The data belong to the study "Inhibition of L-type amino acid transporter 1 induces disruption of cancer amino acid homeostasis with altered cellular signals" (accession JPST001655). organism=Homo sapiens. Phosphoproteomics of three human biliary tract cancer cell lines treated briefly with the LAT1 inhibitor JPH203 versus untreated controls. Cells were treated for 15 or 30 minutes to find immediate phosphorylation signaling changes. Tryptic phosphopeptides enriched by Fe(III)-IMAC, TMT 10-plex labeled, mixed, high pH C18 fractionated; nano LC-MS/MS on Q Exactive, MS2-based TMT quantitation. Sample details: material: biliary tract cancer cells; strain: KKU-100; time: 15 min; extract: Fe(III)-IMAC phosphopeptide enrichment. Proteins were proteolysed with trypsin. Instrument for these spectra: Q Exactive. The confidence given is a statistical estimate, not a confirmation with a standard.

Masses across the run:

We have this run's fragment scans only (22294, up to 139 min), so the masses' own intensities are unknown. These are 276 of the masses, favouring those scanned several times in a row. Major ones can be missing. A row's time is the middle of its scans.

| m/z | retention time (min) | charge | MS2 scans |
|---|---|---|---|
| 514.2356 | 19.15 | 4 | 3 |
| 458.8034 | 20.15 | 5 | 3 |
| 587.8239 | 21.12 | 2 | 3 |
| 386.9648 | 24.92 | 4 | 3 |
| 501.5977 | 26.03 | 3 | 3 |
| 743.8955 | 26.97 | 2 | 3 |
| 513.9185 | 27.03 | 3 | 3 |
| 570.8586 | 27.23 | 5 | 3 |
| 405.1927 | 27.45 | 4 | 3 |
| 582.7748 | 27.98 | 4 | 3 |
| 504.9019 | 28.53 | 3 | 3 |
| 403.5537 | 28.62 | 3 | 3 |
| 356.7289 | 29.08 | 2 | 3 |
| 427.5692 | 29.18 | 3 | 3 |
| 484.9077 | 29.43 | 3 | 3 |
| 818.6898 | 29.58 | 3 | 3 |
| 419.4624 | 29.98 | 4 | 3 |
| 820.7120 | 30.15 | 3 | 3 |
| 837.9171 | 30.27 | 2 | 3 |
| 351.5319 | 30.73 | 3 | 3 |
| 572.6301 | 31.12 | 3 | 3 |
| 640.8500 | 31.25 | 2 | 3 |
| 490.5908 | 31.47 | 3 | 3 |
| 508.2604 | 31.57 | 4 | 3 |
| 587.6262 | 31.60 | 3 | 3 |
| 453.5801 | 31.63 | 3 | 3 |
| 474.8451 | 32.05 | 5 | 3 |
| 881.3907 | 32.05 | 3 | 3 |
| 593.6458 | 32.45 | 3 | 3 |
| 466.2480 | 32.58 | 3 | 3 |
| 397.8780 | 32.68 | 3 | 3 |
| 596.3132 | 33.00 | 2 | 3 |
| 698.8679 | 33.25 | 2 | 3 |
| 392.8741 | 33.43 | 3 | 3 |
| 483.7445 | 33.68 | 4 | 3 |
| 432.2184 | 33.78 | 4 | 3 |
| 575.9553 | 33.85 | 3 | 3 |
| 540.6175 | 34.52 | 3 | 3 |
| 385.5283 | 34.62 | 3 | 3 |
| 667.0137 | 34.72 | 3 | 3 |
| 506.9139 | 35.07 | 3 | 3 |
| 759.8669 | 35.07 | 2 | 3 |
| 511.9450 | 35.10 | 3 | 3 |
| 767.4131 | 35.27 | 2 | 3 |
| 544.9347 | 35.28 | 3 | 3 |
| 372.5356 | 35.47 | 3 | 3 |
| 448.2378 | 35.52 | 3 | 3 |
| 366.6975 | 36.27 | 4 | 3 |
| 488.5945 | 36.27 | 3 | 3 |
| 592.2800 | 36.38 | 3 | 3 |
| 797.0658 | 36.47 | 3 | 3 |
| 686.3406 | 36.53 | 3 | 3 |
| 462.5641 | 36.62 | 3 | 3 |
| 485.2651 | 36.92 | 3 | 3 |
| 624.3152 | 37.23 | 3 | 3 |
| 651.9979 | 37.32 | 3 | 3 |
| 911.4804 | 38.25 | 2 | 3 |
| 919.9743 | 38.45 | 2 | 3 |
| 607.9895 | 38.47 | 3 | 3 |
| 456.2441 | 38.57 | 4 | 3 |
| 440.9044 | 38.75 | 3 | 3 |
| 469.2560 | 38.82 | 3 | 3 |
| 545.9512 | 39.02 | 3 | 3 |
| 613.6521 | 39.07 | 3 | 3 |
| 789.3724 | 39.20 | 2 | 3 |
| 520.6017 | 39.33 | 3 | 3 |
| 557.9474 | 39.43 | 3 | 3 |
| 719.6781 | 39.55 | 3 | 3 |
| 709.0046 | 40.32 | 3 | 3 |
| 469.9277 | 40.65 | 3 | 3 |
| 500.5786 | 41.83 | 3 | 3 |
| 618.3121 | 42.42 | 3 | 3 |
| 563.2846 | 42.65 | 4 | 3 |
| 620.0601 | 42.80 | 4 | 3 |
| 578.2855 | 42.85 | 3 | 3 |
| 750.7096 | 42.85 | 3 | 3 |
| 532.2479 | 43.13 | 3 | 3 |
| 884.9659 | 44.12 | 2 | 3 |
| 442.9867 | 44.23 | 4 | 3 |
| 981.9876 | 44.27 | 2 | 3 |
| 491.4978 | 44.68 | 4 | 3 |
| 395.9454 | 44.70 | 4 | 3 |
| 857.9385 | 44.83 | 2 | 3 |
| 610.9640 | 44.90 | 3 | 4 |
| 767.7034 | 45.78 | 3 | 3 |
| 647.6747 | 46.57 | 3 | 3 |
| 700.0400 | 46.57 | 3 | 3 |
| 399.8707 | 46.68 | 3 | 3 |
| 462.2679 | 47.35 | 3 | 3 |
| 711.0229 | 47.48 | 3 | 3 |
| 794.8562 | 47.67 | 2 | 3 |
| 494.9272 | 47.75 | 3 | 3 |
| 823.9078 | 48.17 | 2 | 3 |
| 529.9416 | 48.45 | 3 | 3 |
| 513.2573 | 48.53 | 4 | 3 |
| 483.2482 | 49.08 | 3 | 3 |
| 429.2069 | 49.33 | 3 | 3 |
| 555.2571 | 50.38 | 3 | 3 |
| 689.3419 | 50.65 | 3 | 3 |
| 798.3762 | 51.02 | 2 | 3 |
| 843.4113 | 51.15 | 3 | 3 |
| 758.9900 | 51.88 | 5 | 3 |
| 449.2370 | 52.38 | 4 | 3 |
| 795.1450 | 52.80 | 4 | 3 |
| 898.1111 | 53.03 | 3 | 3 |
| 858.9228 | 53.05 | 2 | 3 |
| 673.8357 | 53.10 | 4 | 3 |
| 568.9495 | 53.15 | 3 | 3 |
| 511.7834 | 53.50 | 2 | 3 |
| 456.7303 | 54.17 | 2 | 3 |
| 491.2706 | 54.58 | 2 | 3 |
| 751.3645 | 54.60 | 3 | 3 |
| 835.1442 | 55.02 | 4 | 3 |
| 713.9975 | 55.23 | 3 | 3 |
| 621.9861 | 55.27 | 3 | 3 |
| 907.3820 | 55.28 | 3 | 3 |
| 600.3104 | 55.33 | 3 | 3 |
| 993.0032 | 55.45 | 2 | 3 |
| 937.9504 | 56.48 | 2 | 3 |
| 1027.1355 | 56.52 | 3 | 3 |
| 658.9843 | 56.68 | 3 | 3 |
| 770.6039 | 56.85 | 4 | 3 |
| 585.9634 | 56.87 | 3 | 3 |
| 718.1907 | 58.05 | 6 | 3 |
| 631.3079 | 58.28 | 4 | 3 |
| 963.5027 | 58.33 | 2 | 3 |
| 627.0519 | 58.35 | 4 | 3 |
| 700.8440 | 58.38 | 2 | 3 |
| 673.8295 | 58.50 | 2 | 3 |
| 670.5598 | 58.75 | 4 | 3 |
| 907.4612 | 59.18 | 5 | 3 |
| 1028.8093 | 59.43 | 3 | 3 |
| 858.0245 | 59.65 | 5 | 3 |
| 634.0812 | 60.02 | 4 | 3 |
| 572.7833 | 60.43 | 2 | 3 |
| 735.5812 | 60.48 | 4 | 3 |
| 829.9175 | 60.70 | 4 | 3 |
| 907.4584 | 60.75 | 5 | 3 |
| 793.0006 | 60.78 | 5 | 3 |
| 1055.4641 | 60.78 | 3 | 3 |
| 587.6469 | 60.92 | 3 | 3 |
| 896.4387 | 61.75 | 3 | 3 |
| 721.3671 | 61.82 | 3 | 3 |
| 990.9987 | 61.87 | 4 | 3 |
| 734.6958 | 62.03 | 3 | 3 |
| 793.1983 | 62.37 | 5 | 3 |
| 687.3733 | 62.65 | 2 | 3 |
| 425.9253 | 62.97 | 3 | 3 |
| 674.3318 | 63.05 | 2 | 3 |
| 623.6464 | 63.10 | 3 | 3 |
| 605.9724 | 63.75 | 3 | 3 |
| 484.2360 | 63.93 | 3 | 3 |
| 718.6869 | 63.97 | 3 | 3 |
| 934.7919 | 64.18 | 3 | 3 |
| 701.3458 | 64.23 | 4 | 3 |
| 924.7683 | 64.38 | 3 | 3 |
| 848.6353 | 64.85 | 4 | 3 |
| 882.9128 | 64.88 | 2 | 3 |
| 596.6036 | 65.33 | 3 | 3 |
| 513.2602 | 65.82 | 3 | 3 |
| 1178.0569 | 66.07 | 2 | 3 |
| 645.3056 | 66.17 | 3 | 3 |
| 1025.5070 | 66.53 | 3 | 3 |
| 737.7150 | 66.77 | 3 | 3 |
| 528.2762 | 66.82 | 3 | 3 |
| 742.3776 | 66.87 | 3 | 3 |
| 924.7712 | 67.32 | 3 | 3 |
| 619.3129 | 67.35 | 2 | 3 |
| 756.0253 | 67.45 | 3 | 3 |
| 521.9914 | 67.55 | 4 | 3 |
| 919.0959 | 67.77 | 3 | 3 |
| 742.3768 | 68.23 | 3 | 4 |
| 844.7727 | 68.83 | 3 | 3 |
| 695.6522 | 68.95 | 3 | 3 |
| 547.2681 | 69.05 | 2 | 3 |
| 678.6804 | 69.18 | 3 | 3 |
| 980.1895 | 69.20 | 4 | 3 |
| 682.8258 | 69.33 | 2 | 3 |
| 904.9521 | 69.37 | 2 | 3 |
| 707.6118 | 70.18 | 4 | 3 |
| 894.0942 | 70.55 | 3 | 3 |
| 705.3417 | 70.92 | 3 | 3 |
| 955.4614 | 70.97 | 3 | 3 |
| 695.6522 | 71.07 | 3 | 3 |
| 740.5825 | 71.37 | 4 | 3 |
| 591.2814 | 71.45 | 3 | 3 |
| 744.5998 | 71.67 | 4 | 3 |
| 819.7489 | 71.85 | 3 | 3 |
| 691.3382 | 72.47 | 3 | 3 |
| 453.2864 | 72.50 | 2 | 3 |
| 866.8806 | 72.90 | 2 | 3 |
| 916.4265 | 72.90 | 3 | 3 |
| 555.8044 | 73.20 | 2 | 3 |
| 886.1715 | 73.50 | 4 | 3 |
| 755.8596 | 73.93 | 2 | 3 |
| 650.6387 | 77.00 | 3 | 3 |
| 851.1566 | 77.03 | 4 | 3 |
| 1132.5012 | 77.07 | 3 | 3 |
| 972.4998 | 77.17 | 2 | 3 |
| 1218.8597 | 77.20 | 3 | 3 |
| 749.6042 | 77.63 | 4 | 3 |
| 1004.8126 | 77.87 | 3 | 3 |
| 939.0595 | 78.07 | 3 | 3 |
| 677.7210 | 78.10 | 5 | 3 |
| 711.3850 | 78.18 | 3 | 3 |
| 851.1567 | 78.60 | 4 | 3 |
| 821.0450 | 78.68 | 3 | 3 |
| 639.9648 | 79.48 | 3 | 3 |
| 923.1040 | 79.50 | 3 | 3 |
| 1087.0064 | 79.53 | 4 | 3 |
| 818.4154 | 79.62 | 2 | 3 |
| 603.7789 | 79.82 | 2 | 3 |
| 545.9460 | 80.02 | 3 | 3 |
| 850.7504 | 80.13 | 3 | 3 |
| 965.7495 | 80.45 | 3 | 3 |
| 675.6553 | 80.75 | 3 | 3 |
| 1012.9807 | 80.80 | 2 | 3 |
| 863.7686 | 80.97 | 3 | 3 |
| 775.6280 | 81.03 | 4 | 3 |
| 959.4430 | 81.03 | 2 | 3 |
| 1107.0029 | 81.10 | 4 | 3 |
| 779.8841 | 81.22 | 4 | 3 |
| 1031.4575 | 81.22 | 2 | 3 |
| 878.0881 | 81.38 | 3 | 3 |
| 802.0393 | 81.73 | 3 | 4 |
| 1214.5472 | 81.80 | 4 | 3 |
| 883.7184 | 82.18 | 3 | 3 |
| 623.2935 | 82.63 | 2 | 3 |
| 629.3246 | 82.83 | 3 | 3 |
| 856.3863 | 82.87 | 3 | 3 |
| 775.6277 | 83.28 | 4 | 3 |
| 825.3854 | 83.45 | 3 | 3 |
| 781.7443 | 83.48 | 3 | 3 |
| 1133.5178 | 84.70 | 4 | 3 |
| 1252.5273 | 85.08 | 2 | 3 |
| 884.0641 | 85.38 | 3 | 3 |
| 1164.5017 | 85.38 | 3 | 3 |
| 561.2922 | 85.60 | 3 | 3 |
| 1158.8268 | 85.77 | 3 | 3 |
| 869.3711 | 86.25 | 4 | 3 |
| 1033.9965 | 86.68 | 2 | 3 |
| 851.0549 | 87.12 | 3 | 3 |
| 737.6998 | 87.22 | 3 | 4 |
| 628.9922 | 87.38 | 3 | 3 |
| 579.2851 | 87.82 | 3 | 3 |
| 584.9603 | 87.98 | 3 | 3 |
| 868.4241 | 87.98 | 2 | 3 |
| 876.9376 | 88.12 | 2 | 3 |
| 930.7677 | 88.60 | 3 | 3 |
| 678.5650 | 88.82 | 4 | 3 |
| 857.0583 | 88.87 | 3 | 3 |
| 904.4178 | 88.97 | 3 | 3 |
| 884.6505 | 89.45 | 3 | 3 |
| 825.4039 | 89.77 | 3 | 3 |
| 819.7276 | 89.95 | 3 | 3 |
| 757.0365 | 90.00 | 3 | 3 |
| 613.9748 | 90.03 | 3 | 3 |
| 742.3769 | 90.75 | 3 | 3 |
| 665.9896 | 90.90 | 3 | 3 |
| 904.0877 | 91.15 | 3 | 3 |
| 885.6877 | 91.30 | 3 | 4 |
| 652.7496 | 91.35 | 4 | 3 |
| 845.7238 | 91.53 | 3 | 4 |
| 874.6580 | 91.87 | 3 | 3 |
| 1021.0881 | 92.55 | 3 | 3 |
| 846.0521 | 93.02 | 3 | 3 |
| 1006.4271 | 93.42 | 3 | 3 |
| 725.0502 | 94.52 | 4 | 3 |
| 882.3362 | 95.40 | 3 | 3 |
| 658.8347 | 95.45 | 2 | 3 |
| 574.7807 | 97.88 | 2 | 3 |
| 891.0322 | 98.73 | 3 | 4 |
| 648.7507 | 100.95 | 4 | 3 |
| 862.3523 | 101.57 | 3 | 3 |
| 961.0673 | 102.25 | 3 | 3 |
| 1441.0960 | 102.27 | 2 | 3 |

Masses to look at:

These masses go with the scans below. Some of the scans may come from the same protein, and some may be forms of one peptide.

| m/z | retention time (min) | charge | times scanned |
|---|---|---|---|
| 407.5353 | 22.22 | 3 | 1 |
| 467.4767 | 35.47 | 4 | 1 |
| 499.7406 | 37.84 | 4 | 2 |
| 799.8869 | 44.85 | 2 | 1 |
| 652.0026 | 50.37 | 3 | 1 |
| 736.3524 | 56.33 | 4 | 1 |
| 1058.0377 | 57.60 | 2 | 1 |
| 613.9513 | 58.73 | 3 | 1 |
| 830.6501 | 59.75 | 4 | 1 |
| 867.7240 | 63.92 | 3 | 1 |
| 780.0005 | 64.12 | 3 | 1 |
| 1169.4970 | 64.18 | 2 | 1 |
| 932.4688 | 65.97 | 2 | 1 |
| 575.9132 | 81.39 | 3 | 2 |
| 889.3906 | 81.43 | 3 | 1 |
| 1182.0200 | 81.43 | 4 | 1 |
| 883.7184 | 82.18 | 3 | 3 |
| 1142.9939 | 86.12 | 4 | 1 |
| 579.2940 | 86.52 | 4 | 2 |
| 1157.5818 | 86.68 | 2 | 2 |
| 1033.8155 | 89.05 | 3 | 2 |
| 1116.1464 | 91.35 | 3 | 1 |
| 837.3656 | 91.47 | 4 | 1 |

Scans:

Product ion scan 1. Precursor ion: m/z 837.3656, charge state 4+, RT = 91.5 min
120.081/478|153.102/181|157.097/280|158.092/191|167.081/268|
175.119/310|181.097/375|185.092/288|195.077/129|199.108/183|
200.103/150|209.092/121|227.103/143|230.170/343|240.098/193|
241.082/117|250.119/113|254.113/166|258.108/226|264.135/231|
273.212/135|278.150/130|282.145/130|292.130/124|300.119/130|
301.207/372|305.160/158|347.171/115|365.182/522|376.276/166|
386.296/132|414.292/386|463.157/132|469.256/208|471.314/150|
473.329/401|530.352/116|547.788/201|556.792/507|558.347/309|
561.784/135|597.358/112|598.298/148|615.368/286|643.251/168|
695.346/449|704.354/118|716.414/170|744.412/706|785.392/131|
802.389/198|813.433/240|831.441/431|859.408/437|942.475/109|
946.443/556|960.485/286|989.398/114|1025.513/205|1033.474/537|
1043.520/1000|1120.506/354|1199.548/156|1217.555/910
Ion assignments:
mz,ion
175.119,y1 +R
469.256,y3 +FF
598.298,y4 +E
802.389,y6 +GF
859.408,y7 +G
946.443,y8 +S
1033.474,y9 +S
1120.506,y10 +S
1217.555,y11 +P
301.207,b1 +(tmt)-A
414.292,b2 +I
471.314,b3 +G
558.347,b4 +S
615.368,b5 +G
744.412,b6 +E
831.441,b7 +S
960.485,b8 +E
158.092,y1-NH3
305.160,y2-NH3
1199.548,y11-H2O
597.358,b5-H2O
813.433,b7-H2O
942.475,b8-H2O
1043.520,b9-H3PO4
273.212,a1
386.296,a2
530.352,a4
716.414,a6
157.097,PS-CO internal
167.081,PS-H2O internal
181.097,PT-H2O internal
185.092,PS internal
199.108,PT internal
200.103,AQ internal
209.092,EP-H2O internal
227.103,EP internal
240.098,QE-H2O internal
258.108,QE internal
264.135,PPS-H2O internal
282.145,PPS internal
463.157,T(ph)PPS internal
120.081,immonium F
230.170,whole tag
Putative IDs:
1) (tmt)-AIGSGESET(ph)PPST(ph)PTAQEPSSSGGFEFFR	uncertain
2) (tmt)-AIGSGESET(ph)PPS(ph)TPTAQEPSSSGGFEFFR	outside chance
3) (tmt)-AIGSGESET(ph)PPSTPT(ph)AQEPSSSGGFEFFR	outside chance
Localization is not certain.
Protein: Guanine nucleotide exchange factor subunit RIC1 (RIC1, Q4ADV7)

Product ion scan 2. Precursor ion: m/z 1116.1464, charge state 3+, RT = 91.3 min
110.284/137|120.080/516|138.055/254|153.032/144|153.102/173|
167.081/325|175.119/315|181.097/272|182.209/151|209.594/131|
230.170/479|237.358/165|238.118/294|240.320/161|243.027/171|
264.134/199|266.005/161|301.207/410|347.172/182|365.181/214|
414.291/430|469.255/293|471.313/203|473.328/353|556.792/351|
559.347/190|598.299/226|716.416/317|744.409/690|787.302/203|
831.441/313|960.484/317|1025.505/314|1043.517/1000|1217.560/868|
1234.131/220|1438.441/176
Ion assignments:
mz,ion
175.119,y1 +R
469.255,y3 +FF
598.299,y4 +E
1217.560,y11
301.207,b1 +(tmt)-A
414.291,b2 +I
471.313,b3 +G
744.409,b6 +SGE
831.441,b7 +S
960.484,b8 +E
1043.517,b9-H3PO4
716.416,a6
120.080,immonium F
230.170,whole tag
Putative IDs:
1) (tmt)-AIGSGESET(ph)PPST(ph)PTAQEPSSSGGFEFFR	uncertain
2) (tmt)-AIGSGESET(ph)PPS(ph)TPTAQEPSSSGGFEFFR	outside chance
3) (tmt)-AIGSGESET(ph)PPSTPT(ph)AQEPSSSGGFEFFR	outside chance
Localization is not certain.
Protein: Guanine nucleotide exchange factor subunit RIC1 (RIC1, Q4ADV7)

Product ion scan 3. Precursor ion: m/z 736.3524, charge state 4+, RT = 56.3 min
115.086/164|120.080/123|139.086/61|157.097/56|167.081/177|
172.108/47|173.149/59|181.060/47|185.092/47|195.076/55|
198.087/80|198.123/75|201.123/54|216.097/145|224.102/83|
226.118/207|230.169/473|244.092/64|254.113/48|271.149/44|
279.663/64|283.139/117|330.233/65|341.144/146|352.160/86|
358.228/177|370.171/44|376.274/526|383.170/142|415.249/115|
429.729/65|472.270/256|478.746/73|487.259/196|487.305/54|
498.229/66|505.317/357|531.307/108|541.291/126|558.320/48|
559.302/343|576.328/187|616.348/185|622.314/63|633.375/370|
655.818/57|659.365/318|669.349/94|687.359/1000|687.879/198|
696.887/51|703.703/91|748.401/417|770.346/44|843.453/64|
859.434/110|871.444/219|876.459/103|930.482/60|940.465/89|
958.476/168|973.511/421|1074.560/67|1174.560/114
Ion assignments:
mz,ion
376.274,y1 +K(tmt)
505.317,y2 +E
633.375,y3 +Q
748.401,y4 +D
876.459,y5 +Q
973.511,y6 +P
487.259,y6++
1074.560,y7 +T
358.228,b1 +(tmt)-Q
415.249,b2 +G
472.270,b3 +G
559.302,b4 +S
687.359,b5 +Q
871.444,b7 +PS
958.476,b8 +S
487.305,y2-H2O
616.348,y3-NH3
859.434,y5-NH3
429.729,y5-H2O++
478.746,y6-NH3++
541.291,b4-H2O
669.349,b5-H2O
940.465,b8-H2O
1174.560,b10-H3PO4
330.233,a1
531.307,a4
659.365,a5
843.453,a7
930.482,a8
157.097,PS-CO internal
167.081,PS-H2O internal
185.092,PS internal
198.087,SQ-H2O internal
198.123,QP-CO internal
201.123,VT internal
216.097,SQ internal
226.118,QP internal
244.092,QD internal
283.139,PGQ internal
341.144,PQD internal
370.171,GSQP internal
498.229,PGQSQ internal
120.080,immonium F
230.169,whole tag
Putative IDs:
1) (tmt)-QGGSQPSSFS(ph)PGQSQVTPQDQEK(tmt)	probable
2) (tmt)-QGGSQPSSFSPGQS(ph)QVTPQDQEK(tmt)	outside chance
Localization is not certain.
Protein: Cleavage stimulation factor subunit 2 tau variant (CSTF2T, Q9H0L4)

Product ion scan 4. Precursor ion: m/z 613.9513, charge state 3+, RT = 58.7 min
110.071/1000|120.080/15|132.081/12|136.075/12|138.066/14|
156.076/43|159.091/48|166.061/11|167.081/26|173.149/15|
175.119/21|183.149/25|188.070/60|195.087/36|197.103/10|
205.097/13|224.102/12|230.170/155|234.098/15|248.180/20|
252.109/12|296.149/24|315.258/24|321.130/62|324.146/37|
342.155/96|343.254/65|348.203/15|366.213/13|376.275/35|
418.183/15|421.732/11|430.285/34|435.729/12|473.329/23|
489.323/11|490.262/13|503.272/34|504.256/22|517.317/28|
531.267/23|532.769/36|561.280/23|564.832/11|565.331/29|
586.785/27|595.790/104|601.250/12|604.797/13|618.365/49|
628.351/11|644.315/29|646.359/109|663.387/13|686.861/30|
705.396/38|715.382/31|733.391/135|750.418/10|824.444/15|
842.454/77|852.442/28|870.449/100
Ion assignments:
mz,ion
205.097,y1 +W
342.155,y2 +H
343.254,b1 +(tmt)-L
430.285,b2 +S
517.317,b3 +S
646.359,b4 +E
733.391,b5 +S
870.449,b6 +H
435.729,b6++
504.256,b7++ +H
532.769,b8++ +G
561.280,b9++ +G
324.146,y2-H2O
628.351,b4-H2O
715.382,b5-H2O
852.442,b6-H2O
595.790,b10-H3PO4++
644.315,b11-H3PO4++
315.258,a1
489.323,a3
618.365,a4
705.396,a5
842.454,a6
195.087,HG internal
252.109,HGG internal
348.203,PIH internal
110.071,immonium H
159.091,immonium W
230.170,whole tag
Putative IDs:
1) (tmt)-LSSESHHGGS(ph)PIHW	secure
Protein: YTH domain-containing protein 1 (YTHDC1, Q96MU7)

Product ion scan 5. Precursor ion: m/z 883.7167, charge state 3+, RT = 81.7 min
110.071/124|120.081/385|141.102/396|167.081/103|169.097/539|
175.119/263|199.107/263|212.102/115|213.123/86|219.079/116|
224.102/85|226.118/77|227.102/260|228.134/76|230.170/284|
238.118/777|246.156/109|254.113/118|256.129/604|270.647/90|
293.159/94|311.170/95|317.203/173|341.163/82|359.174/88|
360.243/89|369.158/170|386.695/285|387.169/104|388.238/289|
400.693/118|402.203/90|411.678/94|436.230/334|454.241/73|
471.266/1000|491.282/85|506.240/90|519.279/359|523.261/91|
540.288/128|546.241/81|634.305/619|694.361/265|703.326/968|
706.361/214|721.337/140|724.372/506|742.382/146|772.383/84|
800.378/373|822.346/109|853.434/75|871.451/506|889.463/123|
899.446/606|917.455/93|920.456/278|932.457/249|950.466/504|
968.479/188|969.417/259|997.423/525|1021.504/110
Ion assignments:
mz,ion
175.119,y1 +R
246.156,y2 +A
471.266,y5 +PGA
822.346,y8 +PSS(ph)
411.678,y8++
317.203,b1 +(tmt)-S
388.238,b2 +A
519.279,b3 +M
634.305,b4 +D
997.423,b7 +S(ph)PV
454.241,y5-NH3
540.288,y6-H3PO4
270.647,y6-H3PO4++
724.372,y8-H3PO4
950.466,y10-H3PO4
1021.504,y11-H3PO4
703.326,b5-H3PO4
800.378,b6-H3PO4
899.446,b7-H3PO4
360.243,a2
491.282,a3
141.102,PA-CO internal
169.097,PA internal
199.107,PE-CO internal
219.079,SM internal
226.118,PGA internal
227.102,PE internal
238.118,PAS-H2O internal
256.129,PAS internal
387.169,PASM internal
120.081,immonium F
230.170,whole tag
Putative IDs:
1) (tmt)-SAMDS(ph)PVPASMFAPEPSS(ph)PGAAR	probable
Protein: GTP-binding protein 1 (GTPBP1, O00178)

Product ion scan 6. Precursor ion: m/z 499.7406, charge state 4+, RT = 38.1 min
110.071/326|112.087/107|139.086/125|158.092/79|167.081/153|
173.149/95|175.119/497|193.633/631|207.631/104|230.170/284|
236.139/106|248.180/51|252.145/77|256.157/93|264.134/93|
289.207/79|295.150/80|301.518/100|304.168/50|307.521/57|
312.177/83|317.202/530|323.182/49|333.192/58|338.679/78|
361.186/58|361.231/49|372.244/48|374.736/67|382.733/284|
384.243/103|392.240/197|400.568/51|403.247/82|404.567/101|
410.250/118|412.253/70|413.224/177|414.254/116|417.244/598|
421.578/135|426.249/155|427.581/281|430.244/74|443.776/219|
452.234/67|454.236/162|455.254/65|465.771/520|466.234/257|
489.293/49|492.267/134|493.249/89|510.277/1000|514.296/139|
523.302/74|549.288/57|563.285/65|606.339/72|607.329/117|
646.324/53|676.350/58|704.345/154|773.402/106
Ion assignments:
mz,ion
175.119,y1 +R
312.177,y2 +H
413.224,y3 +T
510.277,y4 +P
607.329,y5 +P
304.168,y5++
317.202,b1 +(tmt)-S
414.254,b2 +P
382.733,b5++ +PPR
466.234,b6++ +S(ph)
563.285,b8++ +PP
158.092,y1-NH3
295.150,y2-NH3
492.267,y4-H2O
493.249,y4-NH3
676.350,y6-H3PO4
338.679,y6-H3PO4++
773.402,y7-H3PO4
417.244,b6-H3PO4++
465.771,b7-H3PO4++
514.296,b8-H3PO4++
646.324,b10-H3PO4++
289.207,a1
110.071,immonium H
112.087,immonium R-NH3
230.170,whole tag
Putative IDs:
1) (tmt)-SPPPRS(ph)PPPS(ph)PPTHR	secure
Protein: Nuclear envelope pore membrane protein POM 121 (POM121, Q96HA1)

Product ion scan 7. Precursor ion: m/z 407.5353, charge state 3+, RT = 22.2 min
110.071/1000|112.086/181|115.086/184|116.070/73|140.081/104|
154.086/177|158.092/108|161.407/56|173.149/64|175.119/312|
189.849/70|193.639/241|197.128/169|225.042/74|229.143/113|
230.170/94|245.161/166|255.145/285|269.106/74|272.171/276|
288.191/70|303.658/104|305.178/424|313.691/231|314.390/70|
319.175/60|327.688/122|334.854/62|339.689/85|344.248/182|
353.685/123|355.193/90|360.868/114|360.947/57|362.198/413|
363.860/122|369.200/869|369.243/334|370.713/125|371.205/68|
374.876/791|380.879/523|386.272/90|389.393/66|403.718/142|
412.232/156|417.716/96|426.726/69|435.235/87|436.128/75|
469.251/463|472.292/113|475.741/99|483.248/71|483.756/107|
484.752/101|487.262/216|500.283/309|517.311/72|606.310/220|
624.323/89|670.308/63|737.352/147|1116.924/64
Ion assignments:
mz,ion
175.119,y1 +R
272.171,y2 +P
386.272,b1 +(tmt)-R
193.639,b1++
517.311,b2 +M
327.688,b3++ +H
158.092,y1-NH3
255.145,y2-NH3
469.251,y4-H3PO4
606.310,y5-H3PO4
303.658,y5-H3PO4++
737.352,y6-H3PO4
500.283,b2-NH3
319.175,b3-NH3++
362.198,b4-H3PO4++
374.876,p-H3PO4+++
269.106,MH internal
110.071,immonium H
112.086,immonium R-NH3
230.170,whole tag
Putative IDs:
1) (tmt)-RMHS(ph)QPR	secure
Protein: YTH domain-containing protein 1 (YTHDC1, Q96MU7)

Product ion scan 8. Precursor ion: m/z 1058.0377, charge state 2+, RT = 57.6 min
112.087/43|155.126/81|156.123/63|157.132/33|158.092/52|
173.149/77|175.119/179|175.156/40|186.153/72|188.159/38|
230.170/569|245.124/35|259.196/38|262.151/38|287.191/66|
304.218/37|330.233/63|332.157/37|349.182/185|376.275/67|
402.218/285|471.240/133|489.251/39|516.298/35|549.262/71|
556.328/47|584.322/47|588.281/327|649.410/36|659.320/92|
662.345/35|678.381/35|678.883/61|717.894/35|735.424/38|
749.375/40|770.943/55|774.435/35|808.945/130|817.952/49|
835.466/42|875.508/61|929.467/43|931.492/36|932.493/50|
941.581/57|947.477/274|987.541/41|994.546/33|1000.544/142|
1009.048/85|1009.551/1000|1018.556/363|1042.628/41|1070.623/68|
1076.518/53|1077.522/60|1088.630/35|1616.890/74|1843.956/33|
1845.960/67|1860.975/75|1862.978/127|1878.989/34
Ion assignments:
mz,ion
175.119,y1 +R
262.151,y2 +S
349.182,y3 +S
549.262,y5 +AE
662.345,y6 +I
749.375,y7 +S
947.477,y9 +PT
1076.518,y10 +E
287.191,b1 +(tmt)-G
402.218,b2 +D
158.092,y1-NH3
245.124,y2-NH3
332.157,y3-NH3
929.467,y9-H2O
471.240,b3-H3PO4
584.322,b4-H3PO4
941.581,b5-H3PO4
1070.623,b6-H3PO4
678.381,b9-H3PO4++
259.196,a1
1009.048,p-H3PO4++
112.087,immonium R-NH3
230.170,whole tag
1077.522,y10 13C
Putative IDs:
1) (tmt)-GDS(ph)LK(tmt)EPTSIAESSR	secure
Protein: Palmitoyltransferase ZDHHC5 (ZDHHC5, Q9C0B5)

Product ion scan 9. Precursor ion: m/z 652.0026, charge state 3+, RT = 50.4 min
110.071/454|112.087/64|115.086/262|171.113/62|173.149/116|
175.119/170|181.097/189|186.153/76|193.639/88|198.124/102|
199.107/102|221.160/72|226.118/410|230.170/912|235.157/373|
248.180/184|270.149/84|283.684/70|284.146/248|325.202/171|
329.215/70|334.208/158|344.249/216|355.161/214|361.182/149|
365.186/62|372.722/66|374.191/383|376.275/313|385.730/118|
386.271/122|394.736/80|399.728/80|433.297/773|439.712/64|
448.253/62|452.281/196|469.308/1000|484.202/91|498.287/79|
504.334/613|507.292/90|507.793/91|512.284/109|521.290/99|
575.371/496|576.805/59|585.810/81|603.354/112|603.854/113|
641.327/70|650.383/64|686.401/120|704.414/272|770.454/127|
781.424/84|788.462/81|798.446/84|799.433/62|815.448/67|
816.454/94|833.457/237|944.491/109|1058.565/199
Ion assignments: no assignments
Putative IDs: no confident match

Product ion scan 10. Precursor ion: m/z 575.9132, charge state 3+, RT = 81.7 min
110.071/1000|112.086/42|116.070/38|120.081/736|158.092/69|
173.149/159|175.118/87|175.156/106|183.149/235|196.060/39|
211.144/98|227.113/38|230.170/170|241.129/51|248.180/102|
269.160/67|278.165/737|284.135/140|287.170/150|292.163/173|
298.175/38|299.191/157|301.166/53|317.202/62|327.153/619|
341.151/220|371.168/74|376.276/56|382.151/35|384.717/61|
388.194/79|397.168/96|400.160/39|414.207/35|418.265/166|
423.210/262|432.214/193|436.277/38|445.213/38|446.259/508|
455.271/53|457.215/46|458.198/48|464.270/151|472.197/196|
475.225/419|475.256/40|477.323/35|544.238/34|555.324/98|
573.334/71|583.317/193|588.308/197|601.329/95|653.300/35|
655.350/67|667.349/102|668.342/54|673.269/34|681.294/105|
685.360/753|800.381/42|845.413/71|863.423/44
Ion assignments:
mz,ion
175.118,y1 +R
397.168,b1 +(tmt)-S(ph)
544.238,b2 +F
681.294,b3 +H
341.151,b3++
472.197,b5++ +FD
158.092,y1-NH3
388.194,y4-H3PO4
475.225,y5-H3PO4
588.308,y6-H3PO4
685.360,y7-H3PO4
800.381,y8-H3PO4
446.259,b2-H3PO4
583.317,b3-H3PO4
292.163,b3-H3PO4++
845.413,b5-H3PO4
423.210,b5-H3PO4++
653.300,a3
183.149,PL-CO internal
211.144,PL internal
298.175,PLS internal
400.160,HFD internal
110.071,immonium H
112.086,immonium R-NH3
120.081,immonium F
230.170,whole tag
Putative IDs:
1) (tmt)-S(ph)FHFDPLSSGS(ph)R	favoured
2) (tmt)-S(ph)FHFDPLSS(ph)GSR	outside chance
Localization is not certain.
Protein: Palmitoyltransferase ZDHHC5 (ZDHHC5, Q9C0B5)

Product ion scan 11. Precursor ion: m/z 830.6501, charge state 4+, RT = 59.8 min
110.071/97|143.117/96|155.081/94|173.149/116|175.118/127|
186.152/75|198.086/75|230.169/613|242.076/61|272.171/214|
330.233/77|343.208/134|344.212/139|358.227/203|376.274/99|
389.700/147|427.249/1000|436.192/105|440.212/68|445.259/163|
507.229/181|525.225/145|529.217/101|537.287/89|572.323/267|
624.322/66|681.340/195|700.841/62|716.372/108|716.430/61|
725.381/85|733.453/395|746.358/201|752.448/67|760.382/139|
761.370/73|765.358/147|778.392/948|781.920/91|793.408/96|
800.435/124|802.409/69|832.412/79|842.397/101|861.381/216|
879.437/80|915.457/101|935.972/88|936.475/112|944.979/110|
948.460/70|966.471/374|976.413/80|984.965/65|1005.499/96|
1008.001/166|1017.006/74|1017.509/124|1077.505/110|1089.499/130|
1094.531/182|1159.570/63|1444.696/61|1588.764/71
Ion assignments:
mz,ion
175.118,y1 +R
272.171,y2 +P
343.208,y3 +A
537.287,y5 +GH
624.322,y6 +S
681.340,y7 +G
778.392,y8 +P
389.700,y8++
879.437,y9 +T
966.471,y10 +S
1094.531,y11 +Q
1089.499,y22++
358.227,b1 +(tmt)-Q
525.225,b2 +S(ph)
832.412,b5 +PPL
700.841,b10++
765.358,b11++ +E
842.397,b13++ +PG
984.965,b16++ +LGD
760.382,y8-H2O
761.370,y8-NH3
948.460,y10-H2O
1077.505,y11-NH3
427.249,b2-H3PO4
716.372,b11-H3PO4++
793.408,b13-H3PO4++
935.972,b16-H3PO4++
1008.001,b18-H3PO4++
330.233,a1
155.081,PG internal
436.192,PGSGH internal
440.212,PGLGD internal
507.229,PGSGHA internal
110.071,immonium H
230.169,whole tag
936.475,b16-H3PO4++ 13C
Putative IDs:
1) (tmt)-QS(ph)PPLPGREEEPGLGDSGIQSTPGSGHAPR	secure
Protein: Palmitoyltransferase ZDHHC5 (ZDHHC5, Q9C0B5)

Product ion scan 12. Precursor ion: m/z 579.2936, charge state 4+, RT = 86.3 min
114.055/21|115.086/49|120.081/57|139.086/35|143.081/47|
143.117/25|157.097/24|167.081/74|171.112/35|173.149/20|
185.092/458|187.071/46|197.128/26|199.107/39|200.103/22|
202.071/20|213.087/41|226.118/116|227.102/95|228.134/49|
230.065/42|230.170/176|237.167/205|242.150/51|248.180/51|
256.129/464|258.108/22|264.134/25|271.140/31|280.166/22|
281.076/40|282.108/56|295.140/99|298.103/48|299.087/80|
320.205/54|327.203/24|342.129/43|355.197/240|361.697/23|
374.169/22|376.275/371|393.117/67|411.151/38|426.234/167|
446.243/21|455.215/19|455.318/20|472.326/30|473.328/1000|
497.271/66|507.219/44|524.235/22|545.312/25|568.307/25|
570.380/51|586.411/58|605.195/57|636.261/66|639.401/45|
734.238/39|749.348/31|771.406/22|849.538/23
Ion assignments:
mz,ion
376.275,y1 +K(tmt)
473.328,y2 +P
237.167,y2++
586.411,y3 +L
114.055,b1 +(ac)-A
185.092,b2 +A
256.129,b3 +A
355.197,b4 +V
426.234,b5 +A
497.271,b6 +A
568.307,b7 +A
455.318,y2-H2O
167.081,b2-H2O
157.097,a2
228.134,a3
327.203,a4
115.086,AA-CO internal
143.081,AA internal
143.117,AV-CO internal
171.112,AV internal
187.071,GE internal
199.107,EP-CO internal
200.103,AAG internal
213.087,PD internal
226.118,PQ internal
227.102,EP internal
242.150,AAV internal
258.108,AGE internal
271.140,AAAG internal
342.129,PDE internal
393.117,PQS(ph) internal
455.215,PDEL internal
605.195,PQS(ph)PD internal
734.238,PQS(ph)PDE internal
230.170,whole tag
Putative IDs:
1) (ac)-AAAVAAAGAGEPQS(ph)PDELLPK(tmt)	secure
Protein: Mitochondrial import receptor subunit TOM22 homolog (TOMM22, Q9NS69)

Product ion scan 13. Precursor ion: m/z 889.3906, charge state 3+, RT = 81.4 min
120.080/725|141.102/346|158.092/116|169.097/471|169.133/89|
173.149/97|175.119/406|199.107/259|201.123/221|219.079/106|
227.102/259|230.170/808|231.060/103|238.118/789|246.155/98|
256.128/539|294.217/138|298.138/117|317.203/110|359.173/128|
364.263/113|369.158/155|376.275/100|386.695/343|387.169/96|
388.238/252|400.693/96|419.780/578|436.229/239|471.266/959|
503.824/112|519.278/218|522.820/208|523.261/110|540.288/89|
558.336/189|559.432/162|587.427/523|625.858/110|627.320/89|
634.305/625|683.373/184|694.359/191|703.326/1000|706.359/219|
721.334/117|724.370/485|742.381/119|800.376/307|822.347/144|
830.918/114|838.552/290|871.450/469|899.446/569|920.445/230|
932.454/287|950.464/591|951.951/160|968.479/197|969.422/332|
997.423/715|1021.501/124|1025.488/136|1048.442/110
Ion assignments:
mz,ion
175.119,y1 +R
246.155,y2 +A
471.266,y5 +PGA
822.347,y8 +PSS(ph)
1048.442,y10 +PE
317.203,b1 +(tmt)-S
388.238,b2 +A
519.278,b3 +M
634.305,b4 +D
997.423,b7 +S(ph)PV
158.092,y1-NH3
540.288,y6-H3PO4
627.320,y7-H3PO4
724.370,y8-H3PO4
950.464,y10-H3PO4
1021.501,y11-H3PO4
703.326,b5-H3PO4
800.376,b6-H3PO4
899.446,b7-H3PO4
969.422,a7
141.102,PA-CO internal
169.097,PA internal
199.107,PE-CO internal
227.102,PE internal
238.118,PAS-H2O internal
256.128,PAS internal
298.138,APE internal
120.080,immonium F
230.170,whole tag
Putative IDs:
1) (tmt)-SAMDS(ph)PVPASM(ox)FAPEPSS(ph)PGAAR at M+1	probable
2) (tmt)-SAMDS(ph)PVPASM(ox)FAPEPS(ph)SPGAAR at M+1	outside chance
Localization is not certain.
Protein: GTP-binding protein 1 (GTPBP1, O00178)

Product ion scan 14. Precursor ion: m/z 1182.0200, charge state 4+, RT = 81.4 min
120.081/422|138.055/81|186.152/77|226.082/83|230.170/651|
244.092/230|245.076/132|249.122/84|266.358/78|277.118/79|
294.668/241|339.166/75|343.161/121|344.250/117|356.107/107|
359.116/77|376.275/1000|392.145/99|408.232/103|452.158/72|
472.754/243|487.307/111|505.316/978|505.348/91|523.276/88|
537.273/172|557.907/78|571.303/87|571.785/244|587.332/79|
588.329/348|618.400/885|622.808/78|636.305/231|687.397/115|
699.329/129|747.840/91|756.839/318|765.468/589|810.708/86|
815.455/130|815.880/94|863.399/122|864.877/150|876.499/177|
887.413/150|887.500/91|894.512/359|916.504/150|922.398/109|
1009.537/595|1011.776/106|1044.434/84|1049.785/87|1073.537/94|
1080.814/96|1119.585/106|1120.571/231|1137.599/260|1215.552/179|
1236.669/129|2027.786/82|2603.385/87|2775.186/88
Ion assignments:
mz,ion
376.275,y1 +K(tmt)
505.316,y2 +E
618.400,y3 +L
765.468,y4 +F
894.512,y5 +E
1009.537,y6 +D
1137.599,y7 +Q
1236.669,y8 +V
588.329,b3 +(tmt)-RSD
294.668,b3++
687.397,b4 +V
815.455,b5 +Q
408.232,b5++
472.754,b6++ +E
1073.537,b7 +E
537.273,b7++
1044.434,b23+++
487.307,y2-H2O
876.499,y5-H2O
1119.585,y7-H2O
1120.571,y7-NH3
571.303,b3-NH3
571.785,b8-H3PO4++
636.305,b9-H3PO4++
226.082,NE-H2O internal
244.092,NE internal
245.076,ED internal
249.122,FE-CO internal
277.118,FE internal
343.161,DVQ internal
359.116,EDN internal
392.145,FED internal
587.332,DNK(tmt) internal
120.081,immonium F
230.170,whole tag
Putative IDs:
1) (tmt)-RSDVQEES(ph)EGSDTDDNK(tmt)DS(ph)AAFEDNEVQDEFLEK(tmt)	outside chance
2) (tmt)-RSDVQEES(ph)EGS(ph)DTDDNK(tmt)DSAAFEDNEVQDEFLEK(tmt)	outside chance
3) (tmt)-RSDVQEES(ph)EGSDT(ph)DDNK(tmt)DSAAFEDNEVQDEFLEK(tmt)	outside chance
Localization is not certain.
Protein: Tyrosine-protein kinase BAZ1B (BAZ1B, Q9UIG0)

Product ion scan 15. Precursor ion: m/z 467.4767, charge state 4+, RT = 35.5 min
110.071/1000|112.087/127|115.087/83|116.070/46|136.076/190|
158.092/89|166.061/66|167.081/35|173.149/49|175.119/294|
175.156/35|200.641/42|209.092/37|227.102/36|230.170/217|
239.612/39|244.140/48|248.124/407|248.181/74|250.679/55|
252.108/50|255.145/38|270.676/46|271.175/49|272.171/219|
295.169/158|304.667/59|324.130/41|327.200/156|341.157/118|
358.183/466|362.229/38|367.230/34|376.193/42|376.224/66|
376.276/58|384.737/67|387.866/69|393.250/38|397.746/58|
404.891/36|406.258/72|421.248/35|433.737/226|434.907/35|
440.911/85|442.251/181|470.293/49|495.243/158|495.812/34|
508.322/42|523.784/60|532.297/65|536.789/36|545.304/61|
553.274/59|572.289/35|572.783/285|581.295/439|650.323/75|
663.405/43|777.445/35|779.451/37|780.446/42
Ion assignments:
mz,ion
175.119,y1 +R
384.737,b4++
442.251,b5++ +D
295.169,b5+++
523.784,b6++ +Y
581.295,b7++ +D
387.866,b7+++
158.092,y1-NH3
244.140,y2-H3PO4
358.183,y3-H3PO4
495.243,y4-H3PO4
248.124,y4-H3PO4++
304.667,y5-H3PO4++
376.224,b4-NH3++
433.737,b5-NH3++
572.289,b7-H2O++
572.783,b7-NH3++
209.092,PE-H2O internal
227.102,PE internal
252.108,HN internal
110.071,immonium H
112.087,immonium R-NH3
136.076,immonium Y
230.170,whole tag
Putative IDs:
1) (tmt)-RRPEDYDIHNS(ph)R	secure
Protein: YTH domain-containing protein 1 (YTHDC1, Q96MU7)

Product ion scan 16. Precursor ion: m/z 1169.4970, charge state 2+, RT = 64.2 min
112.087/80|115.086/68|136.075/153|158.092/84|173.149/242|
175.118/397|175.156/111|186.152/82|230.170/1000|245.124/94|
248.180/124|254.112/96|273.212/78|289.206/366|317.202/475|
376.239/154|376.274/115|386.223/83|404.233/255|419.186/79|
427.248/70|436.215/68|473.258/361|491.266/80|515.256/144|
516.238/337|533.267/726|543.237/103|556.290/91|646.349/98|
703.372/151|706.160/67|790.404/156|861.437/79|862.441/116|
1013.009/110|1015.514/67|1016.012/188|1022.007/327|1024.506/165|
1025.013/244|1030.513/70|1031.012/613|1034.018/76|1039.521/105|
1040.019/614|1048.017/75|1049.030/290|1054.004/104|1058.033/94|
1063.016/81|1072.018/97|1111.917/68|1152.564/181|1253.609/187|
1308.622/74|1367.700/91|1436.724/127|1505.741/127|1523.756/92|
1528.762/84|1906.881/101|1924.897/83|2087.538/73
Ion assignments:
mz,ion
175.118,y1 +R
436.215,y4 +SSS
533.267,y5 +P
646.349,y6 +I
703.372,y7 +G
790.404,y8 +S
861.437,y9 +A
1024.506,y10 +Y
1152.564,y12 +GA
1253.609,y13 +T
317.202,b1 +(tmt)-S
404.233,b2 +S
491.266,b3 +S
158.092,y1-NH3
245.124,y2-NH3
419.186,y4-NH3
515.256,y5-H2O
516.238,y5-NH3
386.223,b2-H2O
473.258,b3-H2O
289.206,a1
376.239,a2
112.087,immonium R-NH3
136.075,immonium Y
230.170,whole tag
Putative IDs:
1) (tmt)-SSSM(ox)S(ph)S(ph)LTGAYASGIPSSSR	favoured
2) (tmt)-SSS(ph)M(ox)SS(ph)LTGAYASGIPSSSR	outside chance
3) (tmt)-SSS(ph)M(ox)S(ph)SLTGAYASGIPSSSR	outside chance
Localization is not certain.
Protein: Nuclear envelope pore membrane protein POM 121 (POM121, Q96HA1)

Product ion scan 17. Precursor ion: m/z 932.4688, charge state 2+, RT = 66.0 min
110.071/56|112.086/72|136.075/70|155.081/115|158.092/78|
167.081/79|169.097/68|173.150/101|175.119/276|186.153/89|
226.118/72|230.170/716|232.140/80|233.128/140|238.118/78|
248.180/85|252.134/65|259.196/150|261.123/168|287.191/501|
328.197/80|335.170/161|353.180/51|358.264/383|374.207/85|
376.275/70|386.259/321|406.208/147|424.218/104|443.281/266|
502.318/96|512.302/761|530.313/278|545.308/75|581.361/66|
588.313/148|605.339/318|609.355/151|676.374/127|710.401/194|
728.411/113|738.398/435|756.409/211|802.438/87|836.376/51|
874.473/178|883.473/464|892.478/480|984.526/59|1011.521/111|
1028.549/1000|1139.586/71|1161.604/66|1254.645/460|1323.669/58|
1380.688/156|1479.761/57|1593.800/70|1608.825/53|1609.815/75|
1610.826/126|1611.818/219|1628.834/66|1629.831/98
Ion assignments:
mz,ion
175.119,y1 +R
232.140,y2 +G
605.339,y5 +PYL
676.374,y6 +A
874.473,y8 +PT
1028.549,y10 +PG
1254.645,y12 +PE
287.191,b1 +(tmt)-G
386.259,b2 +V
443.281,b3 +G
836.376,b6 +S(ph)PE
158.092,y1-NH3
328.197,y3-NH3
588.313,y5-NH3
1011.521,y10-NH3
1139.586,y11-H2O
1323.669,y13-H3PO4
1380.688,y14-H3PO4
1479.761,y15-H3PO4
512.302,b4-H3PO4
609.355,b5-H3PO4
738.398,b6-H3PO4
892.478,b8-H3PO4
1161.604,b11-H3PO4
259.196,a1
358.264,a2
883.473,p-H3PO4++
155.081,PG internal
169.097,AP internal
233.128,PY-CO internal
252.134,PGP internal
261.123,PY internal
353.180,PGPT internal
374.207,PYL internal
424.218,PGPTA internal
112.086,immonium R-NH3
136.075,immonium Y
230.170,whole tag
Putative IDs:
1) (tmt)-GVGS(ph)PEPGPTAPYLGR	probable
Protein: Palmitoyltransferase ZDHHC5 (ZDHHC5, Q9C0B5)

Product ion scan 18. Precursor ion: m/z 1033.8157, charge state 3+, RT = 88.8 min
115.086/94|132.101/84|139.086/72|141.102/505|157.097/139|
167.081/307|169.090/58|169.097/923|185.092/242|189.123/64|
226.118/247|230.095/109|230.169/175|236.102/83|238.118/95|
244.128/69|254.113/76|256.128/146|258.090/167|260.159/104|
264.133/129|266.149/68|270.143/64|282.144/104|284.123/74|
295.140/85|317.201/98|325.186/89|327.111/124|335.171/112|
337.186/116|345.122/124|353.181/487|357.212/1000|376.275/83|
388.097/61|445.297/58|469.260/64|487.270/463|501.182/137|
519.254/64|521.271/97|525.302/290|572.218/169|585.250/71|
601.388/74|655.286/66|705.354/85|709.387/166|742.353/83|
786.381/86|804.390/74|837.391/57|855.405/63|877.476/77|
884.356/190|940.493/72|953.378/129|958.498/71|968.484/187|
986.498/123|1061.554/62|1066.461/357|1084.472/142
Ion assignments: no assignments
Putative IDs: unassigned

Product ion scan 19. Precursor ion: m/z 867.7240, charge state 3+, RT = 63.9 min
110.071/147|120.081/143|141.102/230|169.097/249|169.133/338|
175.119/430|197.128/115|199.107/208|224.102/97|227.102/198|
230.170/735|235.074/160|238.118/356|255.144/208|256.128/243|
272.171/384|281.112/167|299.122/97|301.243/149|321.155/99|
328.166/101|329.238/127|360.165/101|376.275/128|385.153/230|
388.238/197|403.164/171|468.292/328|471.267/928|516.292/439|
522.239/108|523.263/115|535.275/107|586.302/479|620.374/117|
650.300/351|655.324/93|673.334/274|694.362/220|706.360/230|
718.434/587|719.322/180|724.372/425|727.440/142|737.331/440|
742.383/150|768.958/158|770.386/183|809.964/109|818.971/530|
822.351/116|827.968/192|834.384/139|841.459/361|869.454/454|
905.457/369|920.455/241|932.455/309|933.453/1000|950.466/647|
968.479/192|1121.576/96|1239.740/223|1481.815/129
Against scan 5, the neutral mass is about 47.98 Da lighter. Recurring here: scan 5's b2, y1, y5 and y8.
Ion assignments:
mz,ion
175.119,y1 +R
471.267,y5
822.351,y8 +PSS(ph)
388.238,b2 +(tmt)-SA
535.275,b3 +M(ox)
650.300,b4 +D
737.331,b5 +S
834.384,b6 +P
933.453,b7 +V
724.372,y8-H3PO4
403.164,y8-NH3++
950.466,y10-H3PO4
586.302,b4-CH4SO
673.334,b5-CH4SO
719.322,b5-H2O
770.386,b6-CH4SO
869.454,b7-CH4SO
905.457,a7
238.118,PAS-H2O internal
256.128,PAS internal
120.081,immonium F
230.170,whole tag
Putative IDs:
1) (tmt)-SAM(ox)DSPVPASM(ox)FAPEPSS(ph)PGAAR	favoured
2) (tmt)-SAM(ox)DSPVPASM(ox)FAPEPS(ph)SPGAAR	outside chance
Localization is not certain.
Protein: GTP-binding protein 1 (GTPBP1, O00178)

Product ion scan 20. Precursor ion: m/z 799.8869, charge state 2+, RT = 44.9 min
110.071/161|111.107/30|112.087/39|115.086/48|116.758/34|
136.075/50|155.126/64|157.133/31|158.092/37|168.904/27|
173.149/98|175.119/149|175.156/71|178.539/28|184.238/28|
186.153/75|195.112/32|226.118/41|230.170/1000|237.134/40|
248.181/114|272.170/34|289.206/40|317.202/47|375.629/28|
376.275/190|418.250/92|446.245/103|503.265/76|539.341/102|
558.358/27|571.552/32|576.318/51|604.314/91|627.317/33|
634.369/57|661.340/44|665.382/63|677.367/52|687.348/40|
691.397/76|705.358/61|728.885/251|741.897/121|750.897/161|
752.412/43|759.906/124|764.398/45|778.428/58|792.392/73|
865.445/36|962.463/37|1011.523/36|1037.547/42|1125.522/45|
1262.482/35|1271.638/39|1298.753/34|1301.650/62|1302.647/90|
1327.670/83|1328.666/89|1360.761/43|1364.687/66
Ion assignments:
mz,ion
376.275,y1 +K(tmt)
539.341,y2 +Y
317.202,b1 +(tmt)-S
446.245,b2 +E
503.265,b3 +G
604.314,b4 +T
705.358,b5 +T
792.392,b6 +S
687.348,b5-H2O
962.463,b8-H3PO4
1125.522,b9-H3PO4
289.206,a1
418.250,a2
576.318,a4
677.367,a5
764.398,a6
750.897,p-H3PO4++
136.075,immonium Y
230.170,whole tag
Putative IDs:
1) (tmt)-SEGTTSTS(ph)YK(tmt)	uncertain
2) (tmt)-SEGTTST(ph)SYK(tmt)	uncertain
Localization is not certain.
Protein: Palmitoyltransferase ZDHHC5 (ZDHHC5, Q9C0B5)

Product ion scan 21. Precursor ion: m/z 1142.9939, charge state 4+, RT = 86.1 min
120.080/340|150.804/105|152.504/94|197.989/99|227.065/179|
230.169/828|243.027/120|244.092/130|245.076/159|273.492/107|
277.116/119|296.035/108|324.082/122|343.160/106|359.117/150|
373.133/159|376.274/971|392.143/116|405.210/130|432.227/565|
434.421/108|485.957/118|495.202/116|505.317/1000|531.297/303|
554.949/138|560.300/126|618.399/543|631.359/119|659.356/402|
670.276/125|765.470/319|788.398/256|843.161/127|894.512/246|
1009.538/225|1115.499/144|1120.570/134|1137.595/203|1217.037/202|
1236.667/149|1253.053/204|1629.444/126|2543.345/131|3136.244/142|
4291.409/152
Ion assignments:
mz,ion
376.274,y1 +K(tmt)
505.317,y2 +E
618.399,y3 +L
765.470,y4 +F
894.512,y5 +E
1009.538,y6 +D
1137.595,y7 +Q
1236.667,y8 +V
432.227,b2 +(tmt)-SD
531.297,b3 +V
659.356,b4 +Q
788.398,b5 +E
1120.570,y7-NH3
560.300,y7-H2O++
1115.499,b8-H3PO4
631.359,a4
227.065,ED-H2O internal
244.092,NE internal
245.076,ED internal
277.116,FE internal
343.160,DVQ internal
359.117,EDN internal
373.133,QDE internal
392.143,FED internal
120.080,immonium F
230.169,whole tag
Putative IDs:
1) (tmt)-SDVQEES(ph)EGS(ph)DTDDNK(tmt)DSAAFEDNEVQDEFLEK(tmt)	outside chance
2) (tmt)-SDVQEES(ph)EGSDTDDNK(tmt)DS(ph)AAFEDNEVQDEFLEK(tmt)	outside chance
3) (tmt)-SDVQEES(ph)EGSDT(ph)DDNK(tmt)DSAAFEDNEVQDEFLEK(tmt)	outside chance
4) (tmt)-SDVQEESEGS(ph)DTDDNK(tmt)DS(ph)AAFEDNEVQDEFLEK(tmt)	outside chance
Localization is not certain.
Protein: Tyrosine-protein kinase BAZ1B (BAZ1B, Q9UIG0), if the peptide is right

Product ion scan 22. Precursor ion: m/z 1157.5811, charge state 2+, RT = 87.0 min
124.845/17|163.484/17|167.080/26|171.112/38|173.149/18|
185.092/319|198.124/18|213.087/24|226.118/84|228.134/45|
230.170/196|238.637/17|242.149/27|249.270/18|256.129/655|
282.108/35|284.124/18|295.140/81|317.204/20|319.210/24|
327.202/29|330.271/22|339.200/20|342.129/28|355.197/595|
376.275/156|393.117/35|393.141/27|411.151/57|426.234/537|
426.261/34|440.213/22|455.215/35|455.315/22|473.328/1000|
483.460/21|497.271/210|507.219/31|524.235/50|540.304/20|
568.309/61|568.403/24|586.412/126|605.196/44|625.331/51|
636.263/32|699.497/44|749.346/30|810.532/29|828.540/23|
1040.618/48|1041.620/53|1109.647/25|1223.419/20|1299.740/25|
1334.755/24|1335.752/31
The same neutral mass as scan 12, in a different charge state. Shared peaks include scan 12's b3, b4, b5, b6, b7, y1, y2 and y3.
Ion assignments:
mz,ion
376.275,y1 +K(tmt)
473.328,y2 +P
586.412,y3 +L
699.497,y4 +L
828.540,y5 +E
1040.618,y7 +PD
185.092,b2 +(ac)-AA
256.129,b3 +A
355.197,b4 +V
426.234,b5 +A
497.271,b6 +A
568.309,b7 +A
625.331,b8 +G
455.315,y2-H2O
568.403,y3-H2O
810.532,y5-H2O
1109.647,y8-H3PO4
1334.755,y10-H3PO4
167.080,b2-H2O
228.134,a3
327.202,a4
171.112,AV internal
198.124,PQ-CO internal
213.087,PD internal
226.118,PQ internal
242.149,AAV internal
284.124,GEP internal
342.129,PDE internal
393.117,PQS(ph) internal
455.215,PDEL internal
605.196,PQS(ph)PD internal
230.170,whole tag
1041.620,y7 13C
1335.752,y10-H3PO4 13C
Putative IDs:
1) (ac)-AAAVAAAGAGEPQS(ph)PDELLPK(tmt)	secure
Protein: Mitochondrial import receptor subunit TOM22 homolog (TOMM22, Q9NS69)

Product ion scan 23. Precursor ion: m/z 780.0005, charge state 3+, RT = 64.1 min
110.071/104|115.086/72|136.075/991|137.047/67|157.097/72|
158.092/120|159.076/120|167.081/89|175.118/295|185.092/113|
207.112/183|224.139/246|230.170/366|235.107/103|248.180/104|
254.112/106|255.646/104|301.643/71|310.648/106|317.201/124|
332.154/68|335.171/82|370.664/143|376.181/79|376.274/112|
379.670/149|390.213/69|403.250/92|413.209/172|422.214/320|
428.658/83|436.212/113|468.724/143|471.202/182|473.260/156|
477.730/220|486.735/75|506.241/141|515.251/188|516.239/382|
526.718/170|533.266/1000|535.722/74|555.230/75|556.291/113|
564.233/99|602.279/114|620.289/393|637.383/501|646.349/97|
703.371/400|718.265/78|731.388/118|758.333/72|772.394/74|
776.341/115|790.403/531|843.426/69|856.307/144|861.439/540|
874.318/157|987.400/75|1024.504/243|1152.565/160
Ion assignments:
mz,ion
175.118,y1 +R
436.212,y4 +SSS
533.266,y5 +P
646.349,y6 +I
703.371,y7 +G
790.403,y8 +S
861.439,y9 +A
1024.504,y10 +Y
1152.565,y12 +GA
317.201,b1 +(tmt)-S
718.265,b4 +S(ph)SM(ox)
158.092,y1-NH3
332.154,y3-NH3
515.251,y5-H2O
516.239,y5-NH3
772.394,y8-H2O
843.426,y9-H2O
422.214,y9-H2O++
620.289,b4-H3PO4
874.318,b6-H3PO4
987.400,b7-H3PO4
157.097,PS-CO internal
159.076,TG internal
167.081,PS-H2O internal
185.092,PS internal
207.112,AY-CO internal
235.107,AY internal
136.075,immonium Y
230.170,whole tag
Putative IDs:
1) (tmt)-SS(ph)SM(ox)SS(ph)LTGAYASGIPSSSR	outside chance
2) (tmt)-SSS(ph)M(ox)SS(ph)LTGAYASGIPSSSR	outside chance
3) (tmt)-SS(ph)SM(ox)S(ph)SLTGAYASGIPSSSR	outside chance
4) (tmt)-SSS(ph)M(ox)S(ph)SLTGAYASGIPSSSR	outside chance
Localization is not certain.
Protein: Nuclear envelope pore membrane protein POM 121 (POM121, Q96HA1)

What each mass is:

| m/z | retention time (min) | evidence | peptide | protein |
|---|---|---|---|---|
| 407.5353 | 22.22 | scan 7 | (tmt)-RMHS(ph)QPR | YTHDC1 |
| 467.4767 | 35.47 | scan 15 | (tmt)-RRPEDYDIHNS(ph)R | YTHDC1 |
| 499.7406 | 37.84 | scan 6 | (tmt)-SPPPRS(ph)PPPS(ph)PPTHR | POM121 |
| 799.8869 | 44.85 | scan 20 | (tmt)-SEGTTSTS(ph)YK(tmt) (site uncertain) | ZDHHC5 |
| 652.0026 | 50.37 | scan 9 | not assigned | - |
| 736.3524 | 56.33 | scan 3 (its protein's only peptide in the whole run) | (tmt)-QGGSQPSSFS(ph)PGQSQVTPQDQEK(tmt) (site uncertain) | CSTF2T (rests on one peptide) |
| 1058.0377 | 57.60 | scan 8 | (tmt)-GDS(ph)LK(tmt)EPTSIAESSR | ZDHHC5 |
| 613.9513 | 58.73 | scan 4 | (tmt)-LSSESHHGGS(ph)PIHW | YTHDC1 |
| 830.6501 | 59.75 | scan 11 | (tmt)-QS(ph)PPLPGREEEPGLGDSGIQSTPGSGHAPR | ZDHHC5 |
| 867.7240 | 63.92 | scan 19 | (tmt)-SAM(ox)DSPVPASM(ox)FAPEPSS(ph)PGAAR (site uncertain) | GTPBP1 |
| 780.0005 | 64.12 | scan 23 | (tmt)-SS(ph)SM(ox)SS(ph)LTGAYASGIPSSSR (site uncertain) | POM121 |
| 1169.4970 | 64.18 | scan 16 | (tmt)-SSSM(ox)S(ph)S(ph)LTGAYASGIPSSSR (site uncertain) | POM121 |
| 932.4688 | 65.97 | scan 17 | (tmt)-GVGS(ph)PEPGPTAPYLGR | ZDHHC5 |
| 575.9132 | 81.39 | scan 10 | (tmt)-S(ph)FHFDPLSSGS(ph)R (site uncertain) | ZDHHC5 |
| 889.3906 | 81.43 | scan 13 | (tmt)-SAMDS(ph)PVPASM(ox)FAPEPSS(ph)PGAAR at M+1 (site uncertain) | GTPBP1 |
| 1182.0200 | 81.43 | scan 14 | (tmt)-RSDVQEES(ph)EGSDTDDNK(tmt)DS(ph)AAFEDNEVQDEFLEK(tmt) (site uncertain) | BAZ1B |
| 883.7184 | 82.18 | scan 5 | (tmt)-SAMDS(ph)PVPASMFAPEPSS(ph)PGAAR | GTPBP1 |
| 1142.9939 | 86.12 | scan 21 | (tmt)-SDVQEES(ph)EGS(ph)DTDDNK(tmt)DSAAFEDNEVQDEFLEK(tmt) (only a guess) | BAZ1B, if the peptide is right |
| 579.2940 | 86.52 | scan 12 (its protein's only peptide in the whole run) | (ac)-AAAVAAAGAGEPQS(ph)PDELLPK(tmt) | TOMM22 (rests on one peptide) |
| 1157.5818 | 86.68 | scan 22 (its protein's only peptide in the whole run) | (ac)-AAAVAAAGAGEPQS(ph)PDELLPK(tmt) | TOMM22 (rests on one peptide) |
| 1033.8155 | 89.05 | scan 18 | not assigned | - |
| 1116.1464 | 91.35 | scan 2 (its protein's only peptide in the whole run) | (tmt)-AIGSGESET(ph)PPST(ph)PTAQEPSSSGGFEFFR (site uncertain) | RIC1 (rests on one peptide) |
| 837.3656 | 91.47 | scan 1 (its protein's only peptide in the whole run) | (tmt)-AIGSGESET(ph)PPST(ph)PTAQEPSSSGGFEFFR (site uncertain) | RIC1 (rests on one peptide) |

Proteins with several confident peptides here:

- Scans 4, 7 and 15: 3 peptides of YTH domain-containing protein 1 (YTHDC1, Q96MU7). These scans cover residues 415-428, 512-518 and 535-546 of its 727 residues.
- Scans 6, 16 and 23: 2 peptides of Nuclear envelope pore membrane protein POM 121 (POM121, Q96HA1). These scans cover residues 179-193 and 391-410 of its 1249 residues.
- Scans 8, 10, 11, 17 and 20: 5 peptides of Palmitoyltransferase ZDHHC5 (ZDHHC5, Q9C0B5). These scans cover residues 378-392, 415-426, 448-457, 553-582 and 618-633 of its 715 residues.